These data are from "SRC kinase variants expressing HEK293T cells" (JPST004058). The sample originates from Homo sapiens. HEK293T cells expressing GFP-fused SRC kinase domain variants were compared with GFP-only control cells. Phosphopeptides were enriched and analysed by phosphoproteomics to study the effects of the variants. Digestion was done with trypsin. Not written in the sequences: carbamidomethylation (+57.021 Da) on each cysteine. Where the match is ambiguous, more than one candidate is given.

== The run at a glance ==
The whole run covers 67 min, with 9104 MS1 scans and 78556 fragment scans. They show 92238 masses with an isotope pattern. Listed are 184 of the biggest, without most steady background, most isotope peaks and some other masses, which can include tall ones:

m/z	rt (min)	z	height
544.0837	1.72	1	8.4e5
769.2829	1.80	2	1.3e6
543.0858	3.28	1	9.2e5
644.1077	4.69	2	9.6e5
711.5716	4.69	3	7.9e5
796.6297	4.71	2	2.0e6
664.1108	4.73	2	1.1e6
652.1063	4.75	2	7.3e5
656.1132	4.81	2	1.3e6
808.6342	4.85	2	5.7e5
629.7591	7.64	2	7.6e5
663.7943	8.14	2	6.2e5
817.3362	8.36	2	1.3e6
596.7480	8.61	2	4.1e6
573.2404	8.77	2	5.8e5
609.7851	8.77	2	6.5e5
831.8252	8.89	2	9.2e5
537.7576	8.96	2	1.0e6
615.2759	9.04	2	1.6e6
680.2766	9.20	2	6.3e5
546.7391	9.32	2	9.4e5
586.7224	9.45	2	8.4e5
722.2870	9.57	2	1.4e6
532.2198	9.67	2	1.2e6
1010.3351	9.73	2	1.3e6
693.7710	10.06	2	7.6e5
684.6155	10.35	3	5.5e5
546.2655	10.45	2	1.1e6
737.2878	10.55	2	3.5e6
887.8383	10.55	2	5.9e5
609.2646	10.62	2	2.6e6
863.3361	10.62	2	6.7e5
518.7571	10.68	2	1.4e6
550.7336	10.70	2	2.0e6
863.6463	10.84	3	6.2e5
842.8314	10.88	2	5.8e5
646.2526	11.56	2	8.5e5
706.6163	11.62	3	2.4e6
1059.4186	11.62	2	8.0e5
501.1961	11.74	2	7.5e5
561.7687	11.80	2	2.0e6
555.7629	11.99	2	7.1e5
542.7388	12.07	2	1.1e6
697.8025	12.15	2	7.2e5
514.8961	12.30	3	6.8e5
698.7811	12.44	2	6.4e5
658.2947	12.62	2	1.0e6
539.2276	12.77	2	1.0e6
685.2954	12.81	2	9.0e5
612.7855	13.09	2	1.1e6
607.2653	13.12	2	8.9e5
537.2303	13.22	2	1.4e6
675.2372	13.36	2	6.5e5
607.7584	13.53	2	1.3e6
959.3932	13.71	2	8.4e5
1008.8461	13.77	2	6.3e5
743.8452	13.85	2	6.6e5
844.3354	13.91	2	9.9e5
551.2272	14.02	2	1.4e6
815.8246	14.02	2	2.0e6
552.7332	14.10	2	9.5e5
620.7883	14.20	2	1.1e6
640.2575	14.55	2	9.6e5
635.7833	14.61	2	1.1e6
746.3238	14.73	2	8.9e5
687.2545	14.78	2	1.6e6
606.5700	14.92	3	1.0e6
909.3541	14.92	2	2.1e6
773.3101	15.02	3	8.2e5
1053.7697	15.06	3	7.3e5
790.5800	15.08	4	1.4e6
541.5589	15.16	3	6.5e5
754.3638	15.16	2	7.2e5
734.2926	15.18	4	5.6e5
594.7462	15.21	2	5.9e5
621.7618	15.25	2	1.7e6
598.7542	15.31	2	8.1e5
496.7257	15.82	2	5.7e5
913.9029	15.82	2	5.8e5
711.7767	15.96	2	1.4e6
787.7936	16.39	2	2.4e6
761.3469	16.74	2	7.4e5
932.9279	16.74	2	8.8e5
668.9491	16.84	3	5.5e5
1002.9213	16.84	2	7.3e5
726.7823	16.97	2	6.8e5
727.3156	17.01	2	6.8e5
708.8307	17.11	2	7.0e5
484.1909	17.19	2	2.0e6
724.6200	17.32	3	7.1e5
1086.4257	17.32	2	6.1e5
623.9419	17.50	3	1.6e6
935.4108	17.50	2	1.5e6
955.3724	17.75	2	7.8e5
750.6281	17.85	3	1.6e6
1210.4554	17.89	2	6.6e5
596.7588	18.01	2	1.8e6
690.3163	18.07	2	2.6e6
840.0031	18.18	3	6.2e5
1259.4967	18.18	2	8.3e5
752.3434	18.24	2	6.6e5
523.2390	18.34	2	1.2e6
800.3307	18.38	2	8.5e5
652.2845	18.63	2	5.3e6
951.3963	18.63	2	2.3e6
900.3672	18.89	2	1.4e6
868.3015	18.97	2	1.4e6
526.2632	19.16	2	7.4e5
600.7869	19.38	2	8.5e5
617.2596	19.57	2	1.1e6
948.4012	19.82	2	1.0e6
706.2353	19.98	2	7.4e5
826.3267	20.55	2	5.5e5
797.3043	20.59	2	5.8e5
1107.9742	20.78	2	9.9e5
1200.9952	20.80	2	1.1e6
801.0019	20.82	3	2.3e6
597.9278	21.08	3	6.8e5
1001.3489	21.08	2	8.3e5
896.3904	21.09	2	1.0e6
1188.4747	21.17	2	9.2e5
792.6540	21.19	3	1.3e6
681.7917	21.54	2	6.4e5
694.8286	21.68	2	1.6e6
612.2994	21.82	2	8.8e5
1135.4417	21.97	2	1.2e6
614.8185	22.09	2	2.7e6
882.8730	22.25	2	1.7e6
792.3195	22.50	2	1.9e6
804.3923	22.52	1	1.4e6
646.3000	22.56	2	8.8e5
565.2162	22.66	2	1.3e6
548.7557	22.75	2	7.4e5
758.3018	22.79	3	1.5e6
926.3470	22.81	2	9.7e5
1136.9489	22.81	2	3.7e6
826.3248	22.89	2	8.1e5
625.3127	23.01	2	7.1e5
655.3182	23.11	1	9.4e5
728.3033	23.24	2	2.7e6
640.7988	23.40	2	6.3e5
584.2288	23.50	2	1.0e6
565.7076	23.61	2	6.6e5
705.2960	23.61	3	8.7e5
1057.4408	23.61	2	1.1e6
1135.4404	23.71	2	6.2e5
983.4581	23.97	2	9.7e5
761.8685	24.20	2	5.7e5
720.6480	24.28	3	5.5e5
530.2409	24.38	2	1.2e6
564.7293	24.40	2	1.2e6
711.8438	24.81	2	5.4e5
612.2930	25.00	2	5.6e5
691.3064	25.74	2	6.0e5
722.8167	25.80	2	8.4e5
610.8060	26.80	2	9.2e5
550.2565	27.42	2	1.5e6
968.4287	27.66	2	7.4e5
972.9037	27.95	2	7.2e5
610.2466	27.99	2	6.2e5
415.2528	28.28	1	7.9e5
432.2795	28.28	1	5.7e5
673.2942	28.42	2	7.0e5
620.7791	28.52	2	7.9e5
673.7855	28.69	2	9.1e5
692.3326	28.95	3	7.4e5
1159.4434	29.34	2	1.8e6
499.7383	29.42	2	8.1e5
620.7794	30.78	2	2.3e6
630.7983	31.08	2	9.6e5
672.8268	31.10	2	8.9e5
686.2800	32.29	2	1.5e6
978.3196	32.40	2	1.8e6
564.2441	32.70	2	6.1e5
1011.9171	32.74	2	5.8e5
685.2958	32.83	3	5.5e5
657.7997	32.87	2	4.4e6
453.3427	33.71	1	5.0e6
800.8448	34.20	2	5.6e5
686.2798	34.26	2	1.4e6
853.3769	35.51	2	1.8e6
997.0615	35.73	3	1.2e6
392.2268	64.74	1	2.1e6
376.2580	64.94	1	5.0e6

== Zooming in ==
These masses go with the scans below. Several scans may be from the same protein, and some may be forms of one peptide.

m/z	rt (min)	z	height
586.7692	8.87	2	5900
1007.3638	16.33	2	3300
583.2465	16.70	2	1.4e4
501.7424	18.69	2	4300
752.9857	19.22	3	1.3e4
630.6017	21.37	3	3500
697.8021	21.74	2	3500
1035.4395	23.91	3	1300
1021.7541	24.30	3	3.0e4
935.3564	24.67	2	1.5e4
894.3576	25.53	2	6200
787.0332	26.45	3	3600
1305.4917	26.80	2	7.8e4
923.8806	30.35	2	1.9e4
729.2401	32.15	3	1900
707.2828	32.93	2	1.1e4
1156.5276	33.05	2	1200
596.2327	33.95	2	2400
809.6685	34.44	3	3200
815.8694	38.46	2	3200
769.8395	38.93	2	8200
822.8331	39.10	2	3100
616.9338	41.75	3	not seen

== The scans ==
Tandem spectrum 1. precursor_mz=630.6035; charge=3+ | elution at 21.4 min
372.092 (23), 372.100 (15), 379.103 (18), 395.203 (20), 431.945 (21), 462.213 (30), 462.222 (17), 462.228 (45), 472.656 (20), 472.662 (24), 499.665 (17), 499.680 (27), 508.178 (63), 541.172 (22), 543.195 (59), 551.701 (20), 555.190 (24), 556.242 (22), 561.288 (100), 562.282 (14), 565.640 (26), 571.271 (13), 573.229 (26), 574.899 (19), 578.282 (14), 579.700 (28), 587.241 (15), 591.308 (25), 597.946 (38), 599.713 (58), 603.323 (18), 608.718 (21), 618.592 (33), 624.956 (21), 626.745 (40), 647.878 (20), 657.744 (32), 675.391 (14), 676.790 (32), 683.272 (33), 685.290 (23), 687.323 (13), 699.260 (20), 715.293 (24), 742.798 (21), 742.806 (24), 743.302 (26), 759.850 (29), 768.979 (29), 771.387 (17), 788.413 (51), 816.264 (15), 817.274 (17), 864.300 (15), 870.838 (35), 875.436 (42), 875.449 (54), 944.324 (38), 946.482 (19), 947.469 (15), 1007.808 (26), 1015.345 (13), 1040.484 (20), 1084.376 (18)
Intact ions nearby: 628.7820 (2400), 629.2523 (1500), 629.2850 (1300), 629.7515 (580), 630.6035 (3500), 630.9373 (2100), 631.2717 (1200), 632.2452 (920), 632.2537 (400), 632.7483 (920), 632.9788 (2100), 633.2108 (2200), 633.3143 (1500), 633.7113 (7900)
Hits:
1) Y[Phospho]QGRDDEASNLVGEEK, near certain, 99%
From: Rho GTPase-activating protein 18 (ARHGAP18, Q8N392)
Explained peaks: y5+ at 561.288, b8++ at 508.178, b10-H2O++ at 599.713, y8+ at 875.449, y7+ at 788.413, p-H3PO4+++ at 597.946, b7+ at 944.324, y14++ at 759.850, b13++ at 743.302, b7++ at 472.662, b2+ at 372.092, b10++ at 608.718, b9++ at 551.701, y9+ at 946.482, b9-H2O+ at 1084.376, b8-NH3++ at 499.665, y4+ at 462.222, y7-NH3+ at 771.387, b8+ at 1015.345

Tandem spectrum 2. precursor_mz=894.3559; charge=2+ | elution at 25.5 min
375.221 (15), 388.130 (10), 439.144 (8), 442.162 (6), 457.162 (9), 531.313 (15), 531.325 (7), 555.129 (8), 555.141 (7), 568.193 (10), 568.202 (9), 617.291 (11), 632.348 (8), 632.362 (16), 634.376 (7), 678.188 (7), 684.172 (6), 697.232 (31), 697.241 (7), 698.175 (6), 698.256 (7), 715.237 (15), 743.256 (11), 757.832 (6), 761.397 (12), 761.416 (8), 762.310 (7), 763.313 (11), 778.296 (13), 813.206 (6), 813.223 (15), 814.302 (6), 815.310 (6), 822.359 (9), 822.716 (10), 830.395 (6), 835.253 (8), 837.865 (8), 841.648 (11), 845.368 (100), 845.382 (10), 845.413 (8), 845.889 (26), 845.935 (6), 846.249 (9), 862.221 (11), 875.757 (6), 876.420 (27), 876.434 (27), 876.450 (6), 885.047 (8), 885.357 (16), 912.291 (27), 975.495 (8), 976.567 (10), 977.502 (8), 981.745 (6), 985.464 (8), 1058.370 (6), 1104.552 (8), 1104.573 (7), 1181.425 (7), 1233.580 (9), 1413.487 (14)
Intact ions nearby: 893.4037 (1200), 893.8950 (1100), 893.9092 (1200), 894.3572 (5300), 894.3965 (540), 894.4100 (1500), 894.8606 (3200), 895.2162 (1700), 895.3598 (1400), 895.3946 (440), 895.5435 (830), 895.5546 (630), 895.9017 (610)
Hits: no reliable match

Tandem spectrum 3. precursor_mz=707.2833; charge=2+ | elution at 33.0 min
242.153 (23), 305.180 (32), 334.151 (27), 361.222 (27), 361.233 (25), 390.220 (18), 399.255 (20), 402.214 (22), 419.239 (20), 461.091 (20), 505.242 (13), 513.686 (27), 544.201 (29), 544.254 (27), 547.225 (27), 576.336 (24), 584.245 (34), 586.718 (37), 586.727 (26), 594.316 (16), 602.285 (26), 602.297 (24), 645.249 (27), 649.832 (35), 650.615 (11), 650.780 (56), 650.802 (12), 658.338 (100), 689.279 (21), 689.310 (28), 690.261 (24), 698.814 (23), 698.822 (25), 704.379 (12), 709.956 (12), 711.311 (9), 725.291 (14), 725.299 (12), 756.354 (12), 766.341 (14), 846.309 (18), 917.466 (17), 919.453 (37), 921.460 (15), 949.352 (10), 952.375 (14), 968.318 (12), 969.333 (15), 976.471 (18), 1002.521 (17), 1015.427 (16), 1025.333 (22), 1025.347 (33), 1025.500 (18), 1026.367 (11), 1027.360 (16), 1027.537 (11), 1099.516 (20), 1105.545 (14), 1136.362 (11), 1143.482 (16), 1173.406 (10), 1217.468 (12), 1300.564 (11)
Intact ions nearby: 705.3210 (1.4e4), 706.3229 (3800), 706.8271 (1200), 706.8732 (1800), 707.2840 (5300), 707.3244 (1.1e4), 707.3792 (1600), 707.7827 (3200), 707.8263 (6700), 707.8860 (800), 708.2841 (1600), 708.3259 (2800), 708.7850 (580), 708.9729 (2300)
Hits:
1) IGAFGY[Phospho]MECSAK, very likely, 90%
From: Transforming protein RhoA (RHOA, P61586)
Explained peaks: y9++ at 586.718, y8+ at 1025.347, y3+ at 305.180, b3+ at 242.153, b6+ at 689.279, y7+ at 968.318, y6+ at 725.299, b8+ at 949.352

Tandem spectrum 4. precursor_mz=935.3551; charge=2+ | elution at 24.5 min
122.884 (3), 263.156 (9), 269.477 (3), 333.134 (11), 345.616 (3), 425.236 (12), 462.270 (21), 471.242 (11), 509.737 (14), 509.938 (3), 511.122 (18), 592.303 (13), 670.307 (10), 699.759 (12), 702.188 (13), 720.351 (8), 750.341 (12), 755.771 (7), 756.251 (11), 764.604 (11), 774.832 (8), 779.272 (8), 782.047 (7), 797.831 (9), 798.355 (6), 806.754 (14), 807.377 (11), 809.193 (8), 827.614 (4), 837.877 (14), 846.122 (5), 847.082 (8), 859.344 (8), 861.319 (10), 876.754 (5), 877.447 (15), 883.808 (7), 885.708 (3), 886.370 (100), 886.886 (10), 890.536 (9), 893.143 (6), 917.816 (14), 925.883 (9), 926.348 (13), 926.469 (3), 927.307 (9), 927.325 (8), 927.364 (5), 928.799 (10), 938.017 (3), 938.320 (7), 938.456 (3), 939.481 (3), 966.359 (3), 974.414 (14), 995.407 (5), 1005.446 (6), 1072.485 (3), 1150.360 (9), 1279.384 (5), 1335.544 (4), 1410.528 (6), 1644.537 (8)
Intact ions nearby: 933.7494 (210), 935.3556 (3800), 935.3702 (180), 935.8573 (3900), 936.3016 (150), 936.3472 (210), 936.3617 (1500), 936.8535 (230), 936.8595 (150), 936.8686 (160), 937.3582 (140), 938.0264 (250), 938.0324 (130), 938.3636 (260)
Hits:
1) LLEDS[Phospho]EES[Phospho]SEETVSR, very likely, 90%
2) LLEDS[Phospho]EESS[Phospho]EETVSR, long shot, 5%
The site of the modification is ambiguous.
From: Pre-mRNA-splicing factor ATP-dependent RNA helicase DHX16 (DHX16, O60231)
Explained peaks for the leading candidate: p-H3PO4++ at 886.370, y4+ at 462.270, p-H2O++ at 926.348, y7+ at 807.377, b4+ at 471.242, b9+ at 1150.360, y6+ at 720.351, b7-H3PO4+ at 798.355, y9-H3PO4+ at 1005.446, b10+ at 1279.384

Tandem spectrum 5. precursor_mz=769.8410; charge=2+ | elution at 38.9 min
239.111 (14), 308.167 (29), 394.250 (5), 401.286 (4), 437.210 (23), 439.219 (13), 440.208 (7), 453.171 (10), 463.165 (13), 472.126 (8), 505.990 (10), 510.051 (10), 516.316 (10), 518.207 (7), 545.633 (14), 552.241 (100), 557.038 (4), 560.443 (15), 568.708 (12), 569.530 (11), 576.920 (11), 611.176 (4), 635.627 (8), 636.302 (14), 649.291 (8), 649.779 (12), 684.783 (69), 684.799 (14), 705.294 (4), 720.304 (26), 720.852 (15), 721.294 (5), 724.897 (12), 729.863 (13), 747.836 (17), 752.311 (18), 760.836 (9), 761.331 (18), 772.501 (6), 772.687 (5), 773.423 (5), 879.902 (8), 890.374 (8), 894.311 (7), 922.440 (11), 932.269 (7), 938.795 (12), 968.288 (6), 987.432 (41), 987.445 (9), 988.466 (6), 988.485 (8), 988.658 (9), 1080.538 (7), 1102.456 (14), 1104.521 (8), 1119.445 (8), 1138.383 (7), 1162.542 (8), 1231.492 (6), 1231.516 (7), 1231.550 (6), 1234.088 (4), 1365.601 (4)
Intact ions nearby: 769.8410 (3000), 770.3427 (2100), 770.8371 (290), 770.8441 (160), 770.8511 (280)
Hits:
1) VAHEDPMY[Phospho]DIIR, near certain, 99%
From: Retinitis pigmentosa 9 protein (RP9, Q8TA86)
Explained peaks: b5+ at 552.241, y10++ at 684.783, y7+ at 987.432, b3+ at 308.167, y11++ at 720.304, b4+ at 437.210, p-NH3++ at 761.331, p-H3PO4++ at 720.852, y8+ at 1102.456, y4+ at 516.316, AHED internal at 453.171, p-H2O++ at 760.836, y6+ at 890.374, PMY[Phospho] internal at 472.126, b6+ at 649.291, b9+ at 1138.383, y9+ at 1231.516, y3+ at 401.286

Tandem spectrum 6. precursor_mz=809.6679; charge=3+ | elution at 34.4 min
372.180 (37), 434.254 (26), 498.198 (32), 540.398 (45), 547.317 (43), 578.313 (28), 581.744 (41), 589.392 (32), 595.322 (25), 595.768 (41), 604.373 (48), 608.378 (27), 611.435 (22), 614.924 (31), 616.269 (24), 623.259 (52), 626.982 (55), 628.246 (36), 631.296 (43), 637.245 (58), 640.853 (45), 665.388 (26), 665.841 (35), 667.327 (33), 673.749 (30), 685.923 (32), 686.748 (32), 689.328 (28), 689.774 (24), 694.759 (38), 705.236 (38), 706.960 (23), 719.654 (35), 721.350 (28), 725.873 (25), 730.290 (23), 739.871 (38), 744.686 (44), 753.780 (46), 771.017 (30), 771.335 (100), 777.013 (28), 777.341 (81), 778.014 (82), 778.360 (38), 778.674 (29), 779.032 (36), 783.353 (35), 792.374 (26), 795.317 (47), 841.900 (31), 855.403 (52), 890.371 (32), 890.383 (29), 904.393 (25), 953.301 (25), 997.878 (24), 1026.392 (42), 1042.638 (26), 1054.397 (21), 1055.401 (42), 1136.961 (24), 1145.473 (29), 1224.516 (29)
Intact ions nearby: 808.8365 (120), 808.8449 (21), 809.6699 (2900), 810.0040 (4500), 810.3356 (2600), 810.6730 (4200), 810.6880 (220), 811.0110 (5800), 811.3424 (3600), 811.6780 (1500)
Hits:
1) HQDGLPYIDDSPSS[Phospho]S[Phospho]PHLSSK, long shot, 25%
2) HQDGLPYIDDSPSSS[Phospho]PHLS[Phospho]SK, long shot, 15%
3) HQDGLPYIDDSPSSS[Phospho]PHLSS[Phospho]K, long shot, 10%
4) HQDGLPYIDDS[Phospho]PSSS[Phospho]PHLSSK, long shot, 5%
The site of the modification is ambiguous.
From: Breakpoint cluster region protein (BCR, P11274), if the peptide is right
Explained peaks for the leading candidate: y11++ at 637.245, b6-NH3+ at 631.296, y12++ at 694.759, y11-H2O++ at 628.246, y20++ at 1145.473, b11-NH3+ at 1224.516, p-H3PO4+++ at 777.013, y4+ at 434.254, y8-H3PO4+ at 904.393, y20-NH3++ at 1136.961

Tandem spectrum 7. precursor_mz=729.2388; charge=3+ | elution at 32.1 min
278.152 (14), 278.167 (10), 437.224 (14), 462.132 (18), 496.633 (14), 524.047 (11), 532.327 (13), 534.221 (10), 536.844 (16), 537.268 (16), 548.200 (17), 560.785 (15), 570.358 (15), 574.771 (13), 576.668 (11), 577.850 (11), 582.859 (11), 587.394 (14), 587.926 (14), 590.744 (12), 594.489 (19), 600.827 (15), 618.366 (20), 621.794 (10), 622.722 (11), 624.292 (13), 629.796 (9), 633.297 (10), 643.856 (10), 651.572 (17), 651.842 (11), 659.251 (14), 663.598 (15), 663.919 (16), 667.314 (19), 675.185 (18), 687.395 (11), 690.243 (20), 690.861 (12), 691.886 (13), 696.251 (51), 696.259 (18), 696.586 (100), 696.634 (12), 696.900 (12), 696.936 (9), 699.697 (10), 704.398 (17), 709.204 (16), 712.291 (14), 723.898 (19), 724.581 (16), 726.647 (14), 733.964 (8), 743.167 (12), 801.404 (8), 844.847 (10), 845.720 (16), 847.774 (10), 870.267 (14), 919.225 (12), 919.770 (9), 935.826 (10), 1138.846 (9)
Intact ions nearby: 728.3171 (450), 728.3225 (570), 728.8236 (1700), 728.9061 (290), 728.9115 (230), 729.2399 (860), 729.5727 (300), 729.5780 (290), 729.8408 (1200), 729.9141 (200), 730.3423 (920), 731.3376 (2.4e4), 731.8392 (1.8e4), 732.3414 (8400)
Hits: no reliable match

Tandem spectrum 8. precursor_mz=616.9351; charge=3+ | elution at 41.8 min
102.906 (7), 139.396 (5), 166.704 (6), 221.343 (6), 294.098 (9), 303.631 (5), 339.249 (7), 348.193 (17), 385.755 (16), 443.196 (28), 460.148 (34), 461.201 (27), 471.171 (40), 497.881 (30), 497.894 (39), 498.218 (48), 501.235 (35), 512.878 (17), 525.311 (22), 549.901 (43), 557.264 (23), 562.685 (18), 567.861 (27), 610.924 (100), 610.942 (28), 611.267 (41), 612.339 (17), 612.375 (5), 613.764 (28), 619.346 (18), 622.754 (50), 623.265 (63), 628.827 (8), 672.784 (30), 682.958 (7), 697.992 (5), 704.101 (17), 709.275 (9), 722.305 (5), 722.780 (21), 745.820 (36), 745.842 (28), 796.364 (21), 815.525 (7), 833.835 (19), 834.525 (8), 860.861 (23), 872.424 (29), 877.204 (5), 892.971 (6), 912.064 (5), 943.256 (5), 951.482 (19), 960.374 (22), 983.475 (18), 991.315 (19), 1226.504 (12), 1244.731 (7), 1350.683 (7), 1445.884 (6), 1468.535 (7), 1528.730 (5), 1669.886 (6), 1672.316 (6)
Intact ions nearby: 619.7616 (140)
Hits:
1) QETFVY[Phospho]EMESHAIGK, near certain, 99%
From: snRNA-activating protein complex subunit 3 (SNAPC3, Q92966)
Explained peaks: p-H2O+++ at 610.924, y10++ at 622.754, y12++ at 745.820, y9++ at 501.235, y8+ at 872.424, y14++ at 860.861, y5+ at 525.311, y6+ at 612.339

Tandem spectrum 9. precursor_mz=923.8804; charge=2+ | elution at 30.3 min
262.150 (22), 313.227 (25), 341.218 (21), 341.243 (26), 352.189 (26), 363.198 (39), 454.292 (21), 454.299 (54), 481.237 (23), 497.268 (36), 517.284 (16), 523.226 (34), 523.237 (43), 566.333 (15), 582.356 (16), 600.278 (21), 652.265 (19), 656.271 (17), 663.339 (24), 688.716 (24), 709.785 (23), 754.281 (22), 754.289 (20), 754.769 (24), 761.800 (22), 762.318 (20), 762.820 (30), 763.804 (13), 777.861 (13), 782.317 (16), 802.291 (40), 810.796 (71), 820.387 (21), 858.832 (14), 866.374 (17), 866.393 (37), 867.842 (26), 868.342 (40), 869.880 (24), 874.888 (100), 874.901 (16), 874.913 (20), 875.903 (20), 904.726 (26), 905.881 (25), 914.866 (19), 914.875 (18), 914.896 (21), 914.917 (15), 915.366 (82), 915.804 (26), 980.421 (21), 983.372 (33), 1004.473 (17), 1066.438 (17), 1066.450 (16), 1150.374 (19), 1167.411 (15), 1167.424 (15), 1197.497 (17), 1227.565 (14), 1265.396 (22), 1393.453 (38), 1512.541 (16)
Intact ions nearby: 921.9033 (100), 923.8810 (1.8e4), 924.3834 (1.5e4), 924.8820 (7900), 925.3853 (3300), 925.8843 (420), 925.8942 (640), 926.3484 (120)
Hits:
1) LLNLQDS[Phospho]DSEECTSR, near certain, 99%
From: Enhancer of polycomb homolog 2 (EPC2, Q52LR7)
Explained peaks: p-H3PO4++ at 874.888, p-NH3++ at 915.366, y13++ at 810.796, b4+ at 454.299, y7+ at 868.342, y13-NH3++ at 802.291, y3+ at 363.198, y11+ at 1393.453, y4+ at 523.226, y8+ at 983.372, a3+ at 313.227, y11-NH3++ at 688.716, y2+ at 262.150, y13-H3PO4++ at 761.800, y10+ at 1265.396, b3+ at 341.218, y5+ at 652.265, y9+ at 1150.374, p-H2O++ at 914.875, b9+ at 1066.450, b5+ at 582.356, y10-H3PO4+ at 1167.424, y14-NH3++ at 858.832

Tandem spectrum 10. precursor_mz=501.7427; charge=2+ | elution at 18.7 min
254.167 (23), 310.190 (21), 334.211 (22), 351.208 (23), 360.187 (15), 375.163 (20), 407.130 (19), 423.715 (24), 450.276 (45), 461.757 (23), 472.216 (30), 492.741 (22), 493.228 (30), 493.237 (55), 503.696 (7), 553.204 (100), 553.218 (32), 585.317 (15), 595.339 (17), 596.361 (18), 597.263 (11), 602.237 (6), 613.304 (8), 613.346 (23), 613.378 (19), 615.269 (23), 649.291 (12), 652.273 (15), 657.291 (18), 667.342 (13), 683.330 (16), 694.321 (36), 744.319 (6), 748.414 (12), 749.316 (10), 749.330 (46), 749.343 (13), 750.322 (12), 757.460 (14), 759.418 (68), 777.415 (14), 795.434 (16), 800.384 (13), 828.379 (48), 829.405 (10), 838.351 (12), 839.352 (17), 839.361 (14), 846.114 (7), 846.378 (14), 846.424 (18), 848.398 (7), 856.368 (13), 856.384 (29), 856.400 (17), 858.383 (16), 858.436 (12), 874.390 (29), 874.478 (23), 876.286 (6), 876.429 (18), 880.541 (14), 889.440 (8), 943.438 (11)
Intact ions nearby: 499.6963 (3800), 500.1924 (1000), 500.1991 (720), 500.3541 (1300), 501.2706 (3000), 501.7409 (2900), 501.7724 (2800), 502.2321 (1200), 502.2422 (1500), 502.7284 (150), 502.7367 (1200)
Hits:
1) RPPVYY[Phospho]K, near certain, 99%
From: Bromodomain-containing protein 1 (BRD1, O95696)
Explained peaks: y3+ at 553.204, a6+ at 828.379, y5+ at 749.330, b4+ at 450.276, p-NH3++ at 493.228, b3+ at 351.208, b5+ at 613.346, p-H2O++ at 492.741, y5++ at 375.163, b5-H2O+ at 595.339, b6-NH3+ at 839.352, y4+ at 652.273, y6+ at 846.378, b6+ at 856.368, b6-H2O+ at 838.351

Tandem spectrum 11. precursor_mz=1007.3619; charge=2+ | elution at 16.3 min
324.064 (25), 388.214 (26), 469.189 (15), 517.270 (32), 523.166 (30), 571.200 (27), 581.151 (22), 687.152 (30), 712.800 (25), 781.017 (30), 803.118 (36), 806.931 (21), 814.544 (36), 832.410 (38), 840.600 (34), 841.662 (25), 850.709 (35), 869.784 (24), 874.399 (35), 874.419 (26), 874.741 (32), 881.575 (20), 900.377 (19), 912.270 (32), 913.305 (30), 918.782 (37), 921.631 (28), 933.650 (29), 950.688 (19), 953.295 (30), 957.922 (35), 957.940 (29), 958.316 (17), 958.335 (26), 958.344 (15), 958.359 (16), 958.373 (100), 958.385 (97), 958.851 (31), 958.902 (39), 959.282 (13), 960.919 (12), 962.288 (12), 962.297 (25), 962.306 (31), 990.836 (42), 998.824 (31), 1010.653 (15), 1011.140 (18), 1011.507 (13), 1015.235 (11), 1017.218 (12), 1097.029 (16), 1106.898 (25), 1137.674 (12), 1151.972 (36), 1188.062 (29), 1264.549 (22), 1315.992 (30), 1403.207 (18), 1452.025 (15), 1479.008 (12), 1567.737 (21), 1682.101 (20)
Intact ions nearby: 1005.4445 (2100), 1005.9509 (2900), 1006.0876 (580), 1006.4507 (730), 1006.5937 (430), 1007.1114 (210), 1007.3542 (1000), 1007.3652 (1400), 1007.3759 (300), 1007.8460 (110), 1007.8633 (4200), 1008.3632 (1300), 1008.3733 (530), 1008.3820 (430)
Hits:
1) S[Phospho]RSTCGDS[Phospho]EVEEESPGK, long shot, 35%
2) S[Phospho]RS[Phospho]TCGDSEVEEESPGK, long shot, 30%
3) S[Phospho]RST[Phospho]CGDSEVEEESPGK, long shot, 20%
The site of the modification is ambiguous.
From: Bromodomain-containing protein 1 (BRD1, O95696)
Explained peaks for the leading candidate: p-H3PO4++ at 958.373, y5+ at 517.270, b8-H3PO4+ at 913.305, b10-H3PO4++ at 571.200, y8+ at 874.419, y4+ at 388.214

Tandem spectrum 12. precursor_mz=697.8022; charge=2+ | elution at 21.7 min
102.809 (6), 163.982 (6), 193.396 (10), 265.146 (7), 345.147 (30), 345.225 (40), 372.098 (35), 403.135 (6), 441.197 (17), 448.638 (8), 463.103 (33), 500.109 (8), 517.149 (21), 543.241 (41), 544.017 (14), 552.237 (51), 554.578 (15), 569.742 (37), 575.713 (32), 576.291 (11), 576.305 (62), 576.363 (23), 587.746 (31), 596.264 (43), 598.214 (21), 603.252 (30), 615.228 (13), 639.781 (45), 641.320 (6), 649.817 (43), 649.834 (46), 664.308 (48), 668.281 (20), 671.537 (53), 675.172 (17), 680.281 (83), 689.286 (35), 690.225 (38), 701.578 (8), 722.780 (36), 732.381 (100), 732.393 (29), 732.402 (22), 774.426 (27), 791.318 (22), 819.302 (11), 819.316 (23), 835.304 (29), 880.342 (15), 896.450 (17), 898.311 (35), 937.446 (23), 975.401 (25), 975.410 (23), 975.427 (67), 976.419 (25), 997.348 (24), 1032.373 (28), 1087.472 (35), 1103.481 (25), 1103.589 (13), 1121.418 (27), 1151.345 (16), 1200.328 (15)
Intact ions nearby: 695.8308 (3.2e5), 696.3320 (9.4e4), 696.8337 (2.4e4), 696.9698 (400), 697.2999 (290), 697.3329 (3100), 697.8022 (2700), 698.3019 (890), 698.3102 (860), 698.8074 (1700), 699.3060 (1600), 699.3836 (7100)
Hits:
1) GFSQY[Phospho]GVSGSPTK, very likely, 90%
From: GATOR2 complex protein MIOS (MIOS, Q9NXC5)
Explained peaks: y6+ at 576.305, y10++ at 552.237, y10-H2O++ at 543.241, p-NH3++ at 689.286, y8+ at 732.393, b10-H2O+ at 1032.373, y10+ at 1103.481, y9+ iso1 at 976.419, y9+ at 975.410, b7+ at 819.302

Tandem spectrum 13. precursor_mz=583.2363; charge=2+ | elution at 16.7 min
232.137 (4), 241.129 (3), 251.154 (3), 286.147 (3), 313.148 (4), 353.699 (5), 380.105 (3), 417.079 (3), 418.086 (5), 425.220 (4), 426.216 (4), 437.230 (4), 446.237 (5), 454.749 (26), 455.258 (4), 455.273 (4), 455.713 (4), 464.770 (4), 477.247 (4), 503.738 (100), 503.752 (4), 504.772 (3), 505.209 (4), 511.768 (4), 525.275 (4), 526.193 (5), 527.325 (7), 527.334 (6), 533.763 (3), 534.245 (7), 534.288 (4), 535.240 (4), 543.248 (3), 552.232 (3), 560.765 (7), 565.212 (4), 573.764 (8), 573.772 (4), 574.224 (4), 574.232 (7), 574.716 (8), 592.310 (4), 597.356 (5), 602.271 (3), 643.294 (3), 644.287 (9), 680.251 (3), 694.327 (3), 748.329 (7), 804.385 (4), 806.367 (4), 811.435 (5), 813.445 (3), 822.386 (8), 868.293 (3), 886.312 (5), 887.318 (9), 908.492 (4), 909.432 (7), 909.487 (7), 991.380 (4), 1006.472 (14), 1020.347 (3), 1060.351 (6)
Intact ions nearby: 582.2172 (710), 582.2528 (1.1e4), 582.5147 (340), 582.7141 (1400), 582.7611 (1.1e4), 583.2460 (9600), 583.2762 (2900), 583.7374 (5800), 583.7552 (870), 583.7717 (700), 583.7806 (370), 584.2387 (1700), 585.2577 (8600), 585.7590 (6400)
Hits:
1) REEADFY[Phospho]R, very likely, 90%
From: Chromodomain-helicase-DNA-binding protein 7 (CHD7, Q9P2D1) (or a close relative)
Explained peaks: p-NH3++ at 574.716, b6+ at 748.329, p-H3PO4++ at 534.245, p-H2O++ at 574.232, y3+ at 565.212, y4+ at 680.251, b2+ at 286.147

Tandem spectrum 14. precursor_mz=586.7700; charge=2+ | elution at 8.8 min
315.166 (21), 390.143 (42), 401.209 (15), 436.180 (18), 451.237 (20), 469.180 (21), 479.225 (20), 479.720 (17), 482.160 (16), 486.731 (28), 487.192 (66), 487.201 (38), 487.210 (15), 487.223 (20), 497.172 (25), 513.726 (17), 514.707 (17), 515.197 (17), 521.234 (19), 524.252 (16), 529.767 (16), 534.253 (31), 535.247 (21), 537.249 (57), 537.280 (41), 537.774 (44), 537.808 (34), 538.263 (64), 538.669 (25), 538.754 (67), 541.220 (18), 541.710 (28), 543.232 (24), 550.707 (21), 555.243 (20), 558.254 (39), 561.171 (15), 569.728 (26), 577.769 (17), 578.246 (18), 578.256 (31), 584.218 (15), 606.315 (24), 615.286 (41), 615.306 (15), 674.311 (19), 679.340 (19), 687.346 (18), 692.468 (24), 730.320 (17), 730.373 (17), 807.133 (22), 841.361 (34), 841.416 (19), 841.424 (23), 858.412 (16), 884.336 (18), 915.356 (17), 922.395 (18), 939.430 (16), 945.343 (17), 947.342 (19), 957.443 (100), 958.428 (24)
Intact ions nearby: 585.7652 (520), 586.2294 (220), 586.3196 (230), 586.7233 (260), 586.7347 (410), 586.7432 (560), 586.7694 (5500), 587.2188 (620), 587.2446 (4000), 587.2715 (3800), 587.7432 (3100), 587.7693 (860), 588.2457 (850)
Hits:
1) SQVQDKPY[Phospho]K, near certain, 99%
From: Zinc finger protein 8 (ZNF8, P17098)
Explained peaks: y7+ at 957.443, y3+ at 487.192, p-H3PO4++ at 537.774, y2+ at 390.143, y4+ at 615.286, b5+ at 558.254, y6-NH3+ at 841.361, p-NH3++ at 578.256, y8-H2O++ at 534.253, b3+ at 315.166, y3-H2O+ at 469.180, y7++ at 479.225, b5-NH3+ at 541.220, p-H2O++ at 577.769, b8++ at 513.726, y5+ at 730.320, y7-H2O+ at 939.430

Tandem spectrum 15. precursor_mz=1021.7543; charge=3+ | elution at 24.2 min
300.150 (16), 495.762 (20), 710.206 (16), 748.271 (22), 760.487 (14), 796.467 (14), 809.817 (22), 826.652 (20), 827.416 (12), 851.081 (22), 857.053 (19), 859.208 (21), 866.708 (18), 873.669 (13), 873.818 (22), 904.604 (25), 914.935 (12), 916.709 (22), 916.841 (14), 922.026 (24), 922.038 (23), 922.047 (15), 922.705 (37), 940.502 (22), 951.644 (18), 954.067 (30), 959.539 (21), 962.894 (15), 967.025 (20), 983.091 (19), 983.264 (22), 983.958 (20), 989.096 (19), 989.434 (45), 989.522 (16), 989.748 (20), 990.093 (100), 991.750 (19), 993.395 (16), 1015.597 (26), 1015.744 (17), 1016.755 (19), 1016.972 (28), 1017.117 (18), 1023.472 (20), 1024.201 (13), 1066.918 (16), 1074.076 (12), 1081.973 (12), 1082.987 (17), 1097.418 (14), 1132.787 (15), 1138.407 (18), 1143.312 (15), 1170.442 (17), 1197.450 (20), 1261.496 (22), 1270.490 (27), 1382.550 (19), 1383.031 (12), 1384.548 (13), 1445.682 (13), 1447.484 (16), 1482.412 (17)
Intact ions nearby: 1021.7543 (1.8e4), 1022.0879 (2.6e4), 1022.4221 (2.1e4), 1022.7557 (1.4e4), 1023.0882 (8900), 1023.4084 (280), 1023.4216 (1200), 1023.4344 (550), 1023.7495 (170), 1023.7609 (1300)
Hits:
1) VAEPGAEATSSTGEES[Phospho]GS[Phospho]EHPPAVPMHNK, long shot, 15%
2) VAEPGAEATSS[Phospho]TGEESGS[Phospho]EHPPAVPMHNK, long shot, 5%
3) VAEPGAEATS[Phospho]STGEESGS[Phospho]EHPPAVPMHNK, long shot, 5%
4) VAEPGAEATSS[Phospho]TGEES[Phospho]GSEHPPAVPMHNK, long shot, 5%
The site of the modification is ambiguous.
From: Ribosomal RNA processing protein 1 homolog B (RRP1B, Q14684), if the peptide is right
Explained peaks for the leading candidate: p-H3PO4+++ iso1 at 989.434, y26+++ at 922.038, y23-NH3++ at 1261.496, y9++ at 495.762, y26++ at 1382.550, p-H3PO4+++ at 989.096, p-H2O+++ at 1015.744, b3+ at 300.150, y19-H2O++ at 1066.918

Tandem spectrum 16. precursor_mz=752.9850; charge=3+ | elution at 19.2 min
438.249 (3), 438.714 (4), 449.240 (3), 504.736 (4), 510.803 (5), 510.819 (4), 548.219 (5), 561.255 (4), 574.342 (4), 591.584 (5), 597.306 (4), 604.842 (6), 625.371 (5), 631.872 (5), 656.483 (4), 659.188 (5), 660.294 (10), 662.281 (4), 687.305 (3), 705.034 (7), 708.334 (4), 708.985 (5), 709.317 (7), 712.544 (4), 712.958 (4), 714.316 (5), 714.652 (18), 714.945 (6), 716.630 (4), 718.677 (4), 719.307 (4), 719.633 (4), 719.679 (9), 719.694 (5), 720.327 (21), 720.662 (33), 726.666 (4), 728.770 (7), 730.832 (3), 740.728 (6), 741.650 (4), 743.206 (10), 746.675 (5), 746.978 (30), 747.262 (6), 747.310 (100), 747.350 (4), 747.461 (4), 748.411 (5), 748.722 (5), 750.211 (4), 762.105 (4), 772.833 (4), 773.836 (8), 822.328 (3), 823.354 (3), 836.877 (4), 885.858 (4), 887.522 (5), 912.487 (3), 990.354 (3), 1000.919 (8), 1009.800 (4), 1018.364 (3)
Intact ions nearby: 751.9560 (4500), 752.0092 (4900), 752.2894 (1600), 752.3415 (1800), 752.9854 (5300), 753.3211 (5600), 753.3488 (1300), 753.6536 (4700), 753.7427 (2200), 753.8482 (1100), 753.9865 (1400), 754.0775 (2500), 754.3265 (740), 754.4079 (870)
Hits:
1) QQTEKPES[Phospho]EDEWERTER, likely, 65%
2) QQTEKPESEDEWERT[Phospho]ER, long shot, 25%
The site of the modification is ambiguous.
From: Pre-mRNA-splicing factor ATP-dependent RNA helicase DHX16 (DHX16, O60231)
Explained peaks for the leading candidate: p-NH3+++ at 747.310, p-H3PO4+++ iso1 at 720.662, p-H2O+++ at 746.978, p-H3PO4+++ at 720.327, y15++ at 1000.919, y12-H3PO4++ at 772.833, y13++ at 885.858, y6++ at 438.714, y13-H3PO4++ at 836.877, b5-H2O+ at 597.306

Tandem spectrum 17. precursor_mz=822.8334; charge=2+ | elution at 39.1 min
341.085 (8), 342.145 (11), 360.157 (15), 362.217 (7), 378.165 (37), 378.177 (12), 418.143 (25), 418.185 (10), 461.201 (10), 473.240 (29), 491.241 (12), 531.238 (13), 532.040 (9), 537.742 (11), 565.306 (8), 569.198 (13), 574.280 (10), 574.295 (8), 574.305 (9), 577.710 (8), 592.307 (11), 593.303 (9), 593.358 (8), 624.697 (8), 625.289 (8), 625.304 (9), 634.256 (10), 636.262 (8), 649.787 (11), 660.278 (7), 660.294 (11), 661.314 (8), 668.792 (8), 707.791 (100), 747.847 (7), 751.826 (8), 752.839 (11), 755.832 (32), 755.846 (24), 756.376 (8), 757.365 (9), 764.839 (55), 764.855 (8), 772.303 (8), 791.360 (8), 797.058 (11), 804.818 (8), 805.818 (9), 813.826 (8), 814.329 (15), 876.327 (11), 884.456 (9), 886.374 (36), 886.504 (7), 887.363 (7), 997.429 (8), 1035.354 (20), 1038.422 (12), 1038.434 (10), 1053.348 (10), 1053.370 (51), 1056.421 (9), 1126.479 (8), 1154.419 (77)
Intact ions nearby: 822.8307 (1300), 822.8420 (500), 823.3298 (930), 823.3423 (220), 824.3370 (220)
Hits:
1) ETFLTS[Phospho]PEELY[Phospho]R, near certain, 99%
From: Activator of 90 kDa heat shock protein ATPase homolog 1 (AHSA1, O95433)
Explained peaks: y10++ at 707.791, y8+ at 1154.419, y7+ at 1053.370, b3+ at 378.165, y6+ at 886.374, b4-H2O+ at 473.240, y2+ at 418.143, y7-H2O+ at 1035.354, p-NH3++ at 814.329, b3-H2O+ at 360.157, y8-NH3++ at 569.198, y3+ at 531.238, b4+ at 491.241, b5+ at 592.307, b5-H2O+ at 574.280, y9++ at 634.256, y8-H3PO4+ at 1056.421, y8++ at 577.710, y5-NH3+ at 772.303, p-H2O++ at 813.826, b6-H3PO4+ at 661.314, y4+ at 660.278

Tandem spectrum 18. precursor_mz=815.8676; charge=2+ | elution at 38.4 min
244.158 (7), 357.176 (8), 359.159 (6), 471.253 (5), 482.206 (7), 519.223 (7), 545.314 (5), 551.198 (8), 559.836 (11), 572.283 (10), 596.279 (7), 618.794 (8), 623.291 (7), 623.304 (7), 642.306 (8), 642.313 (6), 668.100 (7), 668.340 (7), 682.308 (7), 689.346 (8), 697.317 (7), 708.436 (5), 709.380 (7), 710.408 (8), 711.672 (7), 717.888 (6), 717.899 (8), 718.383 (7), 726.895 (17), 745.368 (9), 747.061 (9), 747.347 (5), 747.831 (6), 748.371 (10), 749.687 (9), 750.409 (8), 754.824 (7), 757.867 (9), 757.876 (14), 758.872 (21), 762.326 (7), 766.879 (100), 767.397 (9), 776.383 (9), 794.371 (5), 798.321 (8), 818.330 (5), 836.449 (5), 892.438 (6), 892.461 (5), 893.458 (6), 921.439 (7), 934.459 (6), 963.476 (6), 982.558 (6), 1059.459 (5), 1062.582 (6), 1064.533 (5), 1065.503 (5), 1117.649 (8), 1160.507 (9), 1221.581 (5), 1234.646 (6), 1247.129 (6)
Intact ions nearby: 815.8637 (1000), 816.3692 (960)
Hits:
1) HYGITS[Phospho]PISLAS[Phospho]PK, likely, 65%
2) HYGITS[Phospho]PIS[Phospho]LASPK, long shot, 15%
3) HY[Phospho]GITSPISLAS[Phospho]PK, long shot, 5%
The site of the modification is ambiguous.
From: Poly(A) polymerase gamma (PAPOLG, Q9BWT3)
Explained peaks for the leading candidate: p-H3PO4++ at 766.879, b5+ at 572.283, y10+ at 1160.507, y4+ at 482.206, y6+ at 682.308, y8+ iso1 at 893.458, y13++ at 747.347, y9+ at 1059.459, y8+ at 892.461, b7-H2O+ at 818.330

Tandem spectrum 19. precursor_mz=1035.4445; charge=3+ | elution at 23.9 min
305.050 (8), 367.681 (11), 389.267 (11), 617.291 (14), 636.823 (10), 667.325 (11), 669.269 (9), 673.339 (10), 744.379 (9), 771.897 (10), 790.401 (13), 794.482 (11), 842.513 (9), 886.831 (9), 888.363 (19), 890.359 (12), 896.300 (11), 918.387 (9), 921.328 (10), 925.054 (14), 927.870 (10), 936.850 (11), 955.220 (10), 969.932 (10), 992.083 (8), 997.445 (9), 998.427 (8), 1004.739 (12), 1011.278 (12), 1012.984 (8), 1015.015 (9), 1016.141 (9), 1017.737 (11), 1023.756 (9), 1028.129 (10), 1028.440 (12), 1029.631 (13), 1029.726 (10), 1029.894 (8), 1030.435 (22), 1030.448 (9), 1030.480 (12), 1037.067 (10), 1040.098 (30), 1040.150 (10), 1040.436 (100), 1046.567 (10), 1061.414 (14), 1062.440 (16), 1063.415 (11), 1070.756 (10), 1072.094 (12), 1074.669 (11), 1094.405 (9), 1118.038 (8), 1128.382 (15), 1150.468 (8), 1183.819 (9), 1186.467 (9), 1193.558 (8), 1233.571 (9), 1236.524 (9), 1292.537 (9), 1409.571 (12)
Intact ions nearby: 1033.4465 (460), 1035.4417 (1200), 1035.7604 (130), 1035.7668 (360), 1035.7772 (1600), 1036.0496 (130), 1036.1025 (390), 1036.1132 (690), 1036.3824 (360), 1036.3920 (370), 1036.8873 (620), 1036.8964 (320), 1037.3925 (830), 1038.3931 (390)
Hits:
1) EQDNSES[Phospho]PNGRTS[Phospho]PLVSQNNEQGSTLR, long shot, 30%
2) EQDNS[Phospho]ESPNGRTS[Phospho]PLVSQNNEQGSTLR, long shot, 20%
The site of the modification is ambiguous.
From: Probable JmjC domain-containing histone demethylation protein 2C (JMJD1C, Q15652), if the peptide is right
Explained peaks for the leading candidate: y11++ at 617.291, y7+ at 790.401, y14++ at 771.897, y11+ at 1233.571, b15++ at 886.831, y20++ at 1118.038

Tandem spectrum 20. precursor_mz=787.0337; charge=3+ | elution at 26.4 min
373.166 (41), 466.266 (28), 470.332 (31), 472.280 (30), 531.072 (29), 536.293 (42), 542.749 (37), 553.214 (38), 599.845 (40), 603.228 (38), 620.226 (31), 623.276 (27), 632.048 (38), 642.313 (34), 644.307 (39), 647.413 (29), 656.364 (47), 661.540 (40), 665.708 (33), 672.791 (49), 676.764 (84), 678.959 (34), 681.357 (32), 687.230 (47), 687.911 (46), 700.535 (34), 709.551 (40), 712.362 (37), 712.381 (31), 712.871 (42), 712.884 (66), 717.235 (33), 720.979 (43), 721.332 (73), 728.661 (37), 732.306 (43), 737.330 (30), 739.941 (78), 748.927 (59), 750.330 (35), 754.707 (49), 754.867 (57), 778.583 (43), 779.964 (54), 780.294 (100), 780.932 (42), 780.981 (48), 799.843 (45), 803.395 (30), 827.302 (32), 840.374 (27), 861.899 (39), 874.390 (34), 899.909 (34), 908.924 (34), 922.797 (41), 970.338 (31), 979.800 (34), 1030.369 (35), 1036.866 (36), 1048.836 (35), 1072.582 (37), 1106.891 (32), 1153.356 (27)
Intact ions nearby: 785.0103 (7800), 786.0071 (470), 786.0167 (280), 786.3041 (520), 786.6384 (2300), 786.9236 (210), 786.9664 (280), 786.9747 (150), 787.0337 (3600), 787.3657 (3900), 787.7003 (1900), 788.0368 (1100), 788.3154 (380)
Hits:
1) TPESQPDT[Phospho]PPGTPLVSQDEKR, toss-up, 45%
2) T[Phospho]PESQPDTPPGTPLVSQDEKR, long shot, 10%
The site of the modification is ambiguous.
From: Bifunctional polynucleotide phosphatase/kinase (PNKP, Q96T60), if the peptide is right
Explained peaks for the leading candidate: y9++ at 536.293, y16-H2O++ at 899.909, y16++ at 908.924, y13++ at 712.381, b6-NH3+ at 623.276

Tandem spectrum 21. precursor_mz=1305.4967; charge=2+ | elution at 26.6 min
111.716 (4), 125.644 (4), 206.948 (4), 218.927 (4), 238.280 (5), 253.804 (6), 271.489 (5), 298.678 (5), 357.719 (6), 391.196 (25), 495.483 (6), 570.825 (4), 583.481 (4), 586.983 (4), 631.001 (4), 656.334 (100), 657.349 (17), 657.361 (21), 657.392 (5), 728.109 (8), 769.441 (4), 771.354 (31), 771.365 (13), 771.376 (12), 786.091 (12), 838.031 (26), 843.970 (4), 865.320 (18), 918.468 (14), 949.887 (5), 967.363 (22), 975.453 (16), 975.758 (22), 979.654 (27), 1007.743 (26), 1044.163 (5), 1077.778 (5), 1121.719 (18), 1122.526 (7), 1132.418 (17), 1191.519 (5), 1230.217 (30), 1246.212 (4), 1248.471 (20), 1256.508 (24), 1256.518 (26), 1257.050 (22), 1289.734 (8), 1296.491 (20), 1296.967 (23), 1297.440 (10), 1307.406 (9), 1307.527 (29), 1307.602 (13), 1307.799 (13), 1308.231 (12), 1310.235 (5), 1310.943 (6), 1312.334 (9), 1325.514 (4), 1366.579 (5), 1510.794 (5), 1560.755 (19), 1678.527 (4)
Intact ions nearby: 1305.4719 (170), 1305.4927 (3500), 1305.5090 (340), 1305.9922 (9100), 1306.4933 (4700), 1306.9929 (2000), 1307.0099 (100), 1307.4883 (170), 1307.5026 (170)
Hits:
1) NY[Phospho]AGEEEEEGSGSSEGFDPPATDR, toss-up, 40%
2) NYAGEEEEEGSGS[Phospho]SEGFDPPATDR, long shot, 25%
3) NYAGEEEEEGS[Phospho]GSSEGFDPPATDR, long shot, 20%
The site of the modification is ambiguous.
From: Y-box-binding protein 3 (YBX3, P16989)
Explained peaks for the leading candidate: y6+ at 656.334, y3+ at 391.196, p-H3PO4++ at 1256.508, p-NH3++ at 1296.967, y23++ at 1248.471, p-H2O++ at 1296.491, y9+ at 975.453, y7+ at 771.365, y11+ at 1191.519

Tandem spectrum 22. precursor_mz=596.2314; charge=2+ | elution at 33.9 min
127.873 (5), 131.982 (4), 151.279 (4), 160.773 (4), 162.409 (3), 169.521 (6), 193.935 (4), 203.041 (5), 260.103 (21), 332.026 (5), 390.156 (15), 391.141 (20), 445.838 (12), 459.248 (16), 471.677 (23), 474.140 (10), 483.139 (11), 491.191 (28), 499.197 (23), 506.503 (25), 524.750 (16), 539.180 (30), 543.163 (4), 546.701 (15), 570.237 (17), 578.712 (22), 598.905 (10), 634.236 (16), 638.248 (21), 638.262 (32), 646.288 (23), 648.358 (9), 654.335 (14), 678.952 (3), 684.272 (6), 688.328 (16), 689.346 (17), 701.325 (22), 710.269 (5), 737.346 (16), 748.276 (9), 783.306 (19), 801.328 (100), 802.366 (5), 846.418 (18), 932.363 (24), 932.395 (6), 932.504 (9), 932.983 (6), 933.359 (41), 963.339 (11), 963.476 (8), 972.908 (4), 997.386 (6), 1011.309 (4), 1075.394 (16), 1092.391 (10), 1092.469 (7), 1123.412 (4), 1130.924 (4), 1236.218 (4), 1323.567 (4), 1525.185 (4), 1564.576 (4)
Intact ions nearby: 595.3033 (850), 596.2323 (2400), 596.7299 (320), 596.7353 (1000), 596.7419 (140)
Hits:
1) VCMYFTY[Phospho]K, near certain, 98%
From: Elongin-C (ELOC, Q15369)
Explained peaks: y5+ at 801.328, y4+ at 638.262, y3+ at 491.191, y6+ at 932.363, b2+ at 260.103, b3+ at 391.141, y5-H2O+ at 783.306, y7++ at 546.701, y7+ at 1092.391

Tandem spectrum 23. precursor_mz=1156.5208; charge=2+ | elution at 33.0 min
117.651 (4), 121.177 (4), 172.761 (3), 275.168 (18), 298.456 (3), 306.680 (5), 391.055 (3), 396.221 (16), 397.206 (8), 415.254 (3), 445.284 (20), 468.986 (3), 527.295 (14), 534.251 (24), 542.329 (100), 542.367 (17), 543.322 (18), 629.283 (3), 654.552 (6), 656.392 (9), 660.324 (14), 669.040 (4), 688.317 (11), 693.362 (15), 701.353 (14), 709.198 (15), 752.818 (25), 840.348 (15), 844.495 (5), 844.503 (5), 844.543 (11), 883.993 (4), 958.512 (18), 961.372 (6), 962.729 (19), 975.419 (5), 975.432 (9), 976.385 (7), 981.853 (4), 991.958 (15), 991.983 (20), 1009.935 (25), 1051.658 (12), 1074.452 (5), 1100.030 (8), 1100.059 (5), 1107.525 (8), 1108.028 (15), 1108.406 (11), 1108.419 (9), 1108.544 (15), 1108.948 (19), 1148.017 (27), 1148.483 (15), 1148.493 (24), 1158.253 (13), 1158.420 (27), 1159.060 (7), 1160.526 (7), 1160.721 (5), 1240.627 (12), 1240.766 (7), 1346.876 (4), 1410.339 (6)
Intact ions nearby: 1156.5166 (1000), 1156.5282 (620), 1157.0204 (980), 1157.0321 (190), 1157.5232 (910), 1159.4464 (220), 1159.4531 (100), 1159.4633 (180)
Hits:
1) YLQEEENS[Phospho]PPSDSTIPGIQK, long shot, 35%
2) YLQEEENSPPS[Phospho]DSTIPGIQK, long shot, 35%
3) YLQEEENSPPSDS[Phospho]TIPGIQK, long shot, 15%
The site of the modification is ambiguous.
From: Threonylcarbamoyladenosine tRNA methylthiotransferase (CDKAL1, Q5VV42)
Explained peaks for the leading candidate: y5+ at 542.329, y18-NH3++ at 1009.935, b4+ at 534.251, y2+ at 275.168, y9+ at 958.512, PGIQ internal at 396.221, p-H3PO4++ iso1 at 1108.028, p-H3PO4++ at 1107.525

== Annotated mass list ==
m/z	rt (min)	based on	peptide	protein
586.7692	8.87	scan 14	SQVQDKPY[Phospho]K	ZNF8
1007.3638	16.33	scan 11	S[Phospho]RSTCGDS[Phospho]EVEEESPGK (site uncertain)	BRD1
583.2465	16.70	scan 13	REEADFY[Phospho]R	CHD7 (or a close relative)
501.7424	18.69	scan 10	RPPVYY[Phospho]K	BRD1
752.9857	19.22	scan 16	QQTEKPES[Phospho]EDEWERTER (site uncertain)	DHX16
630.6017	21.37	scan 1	Y[Phospho]QGRDDEASNLVGEEK	ARHGAP18
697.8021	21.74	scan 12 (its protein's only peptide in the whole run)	GFSQY[Phospho]GVSGSPTK	MIOS (rests on one peptide)
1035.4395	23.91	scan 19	EQDNSES[Phospho]PNGRTS[Phospho]PLVSQNNEQGSTLR (only a guess)	JMJD1C, if the peptide is right
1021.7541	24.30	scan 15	VAEPGAEATSSTGEES[Phospho]GS[Phospho]EHPPAVPMHNK (only a guess)	RRP1B, if the peptide is right
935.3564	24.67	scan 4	LLEDS[Phospho]EES[Phospho]SEETVSR (site uncertain)	DHX16
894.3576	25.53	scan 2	unassigned	-
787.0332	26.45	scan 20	TPESQPDT[Phospho]PPGTPLVSQDEKR (only a guess)	PNKP, if the peptide is right
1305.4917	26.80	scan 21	NY[Phospho]AGEEEEEGSGSSEGFDPPATDR (site uncertain)	YBX3
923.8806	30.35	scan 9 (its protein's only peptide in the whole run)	LLNLQDS[Phospho]DSEECTSR	EPC2 (rests on one peptide)
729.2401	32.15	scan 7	unassigned	-
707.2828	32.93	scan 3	IGAFGY[Phospho]MECSAK	RHOA
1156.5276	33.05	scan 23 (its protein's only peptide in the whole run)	YLQEEENS[Phospho]PPSDSTIPGIQK (site uncertain)	CDKAL1 (rests on one peptide)
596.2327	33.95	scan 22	VCMYFTY[Phospho]K	ELOC
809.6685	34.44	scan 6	HQDGLPYIDDSPSS[Phospho]S[Phospho]PHLSSK (only a guess)	BCR, if the peptide is right
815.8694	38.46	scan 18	HYGITS[Phospho]PISLAS[Phospho]PK (site uncertain)	PAPOLG
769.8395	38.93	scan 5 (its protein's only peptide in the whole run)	VAHEDPMY[Phospho]DIIR	RP9 (rests on one peptide)
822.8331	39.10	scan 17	ETFLTS[Phospho]PEELY[Phospho]R	AHSA1
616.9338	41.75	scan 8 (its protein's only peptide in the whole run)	QETFVY[Phospho]EMESHAIGK	SNAPC3 (rests on one peptide)

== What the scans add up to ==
- Scans 4 and 16: 2 peptides of Pre-mRNA-splicing factor ATP-dependent RNA helicase DHX16 (DHX16, O60231). These scans cover residues 99-113 and 153-169 of its 1041 residues.
- Scans 10 and 11: 2 peptides of Bromodomain-containing protein 1 (BRD1, O95696). These scans cover residues 135-141 and 801-817 of its 1058 residues.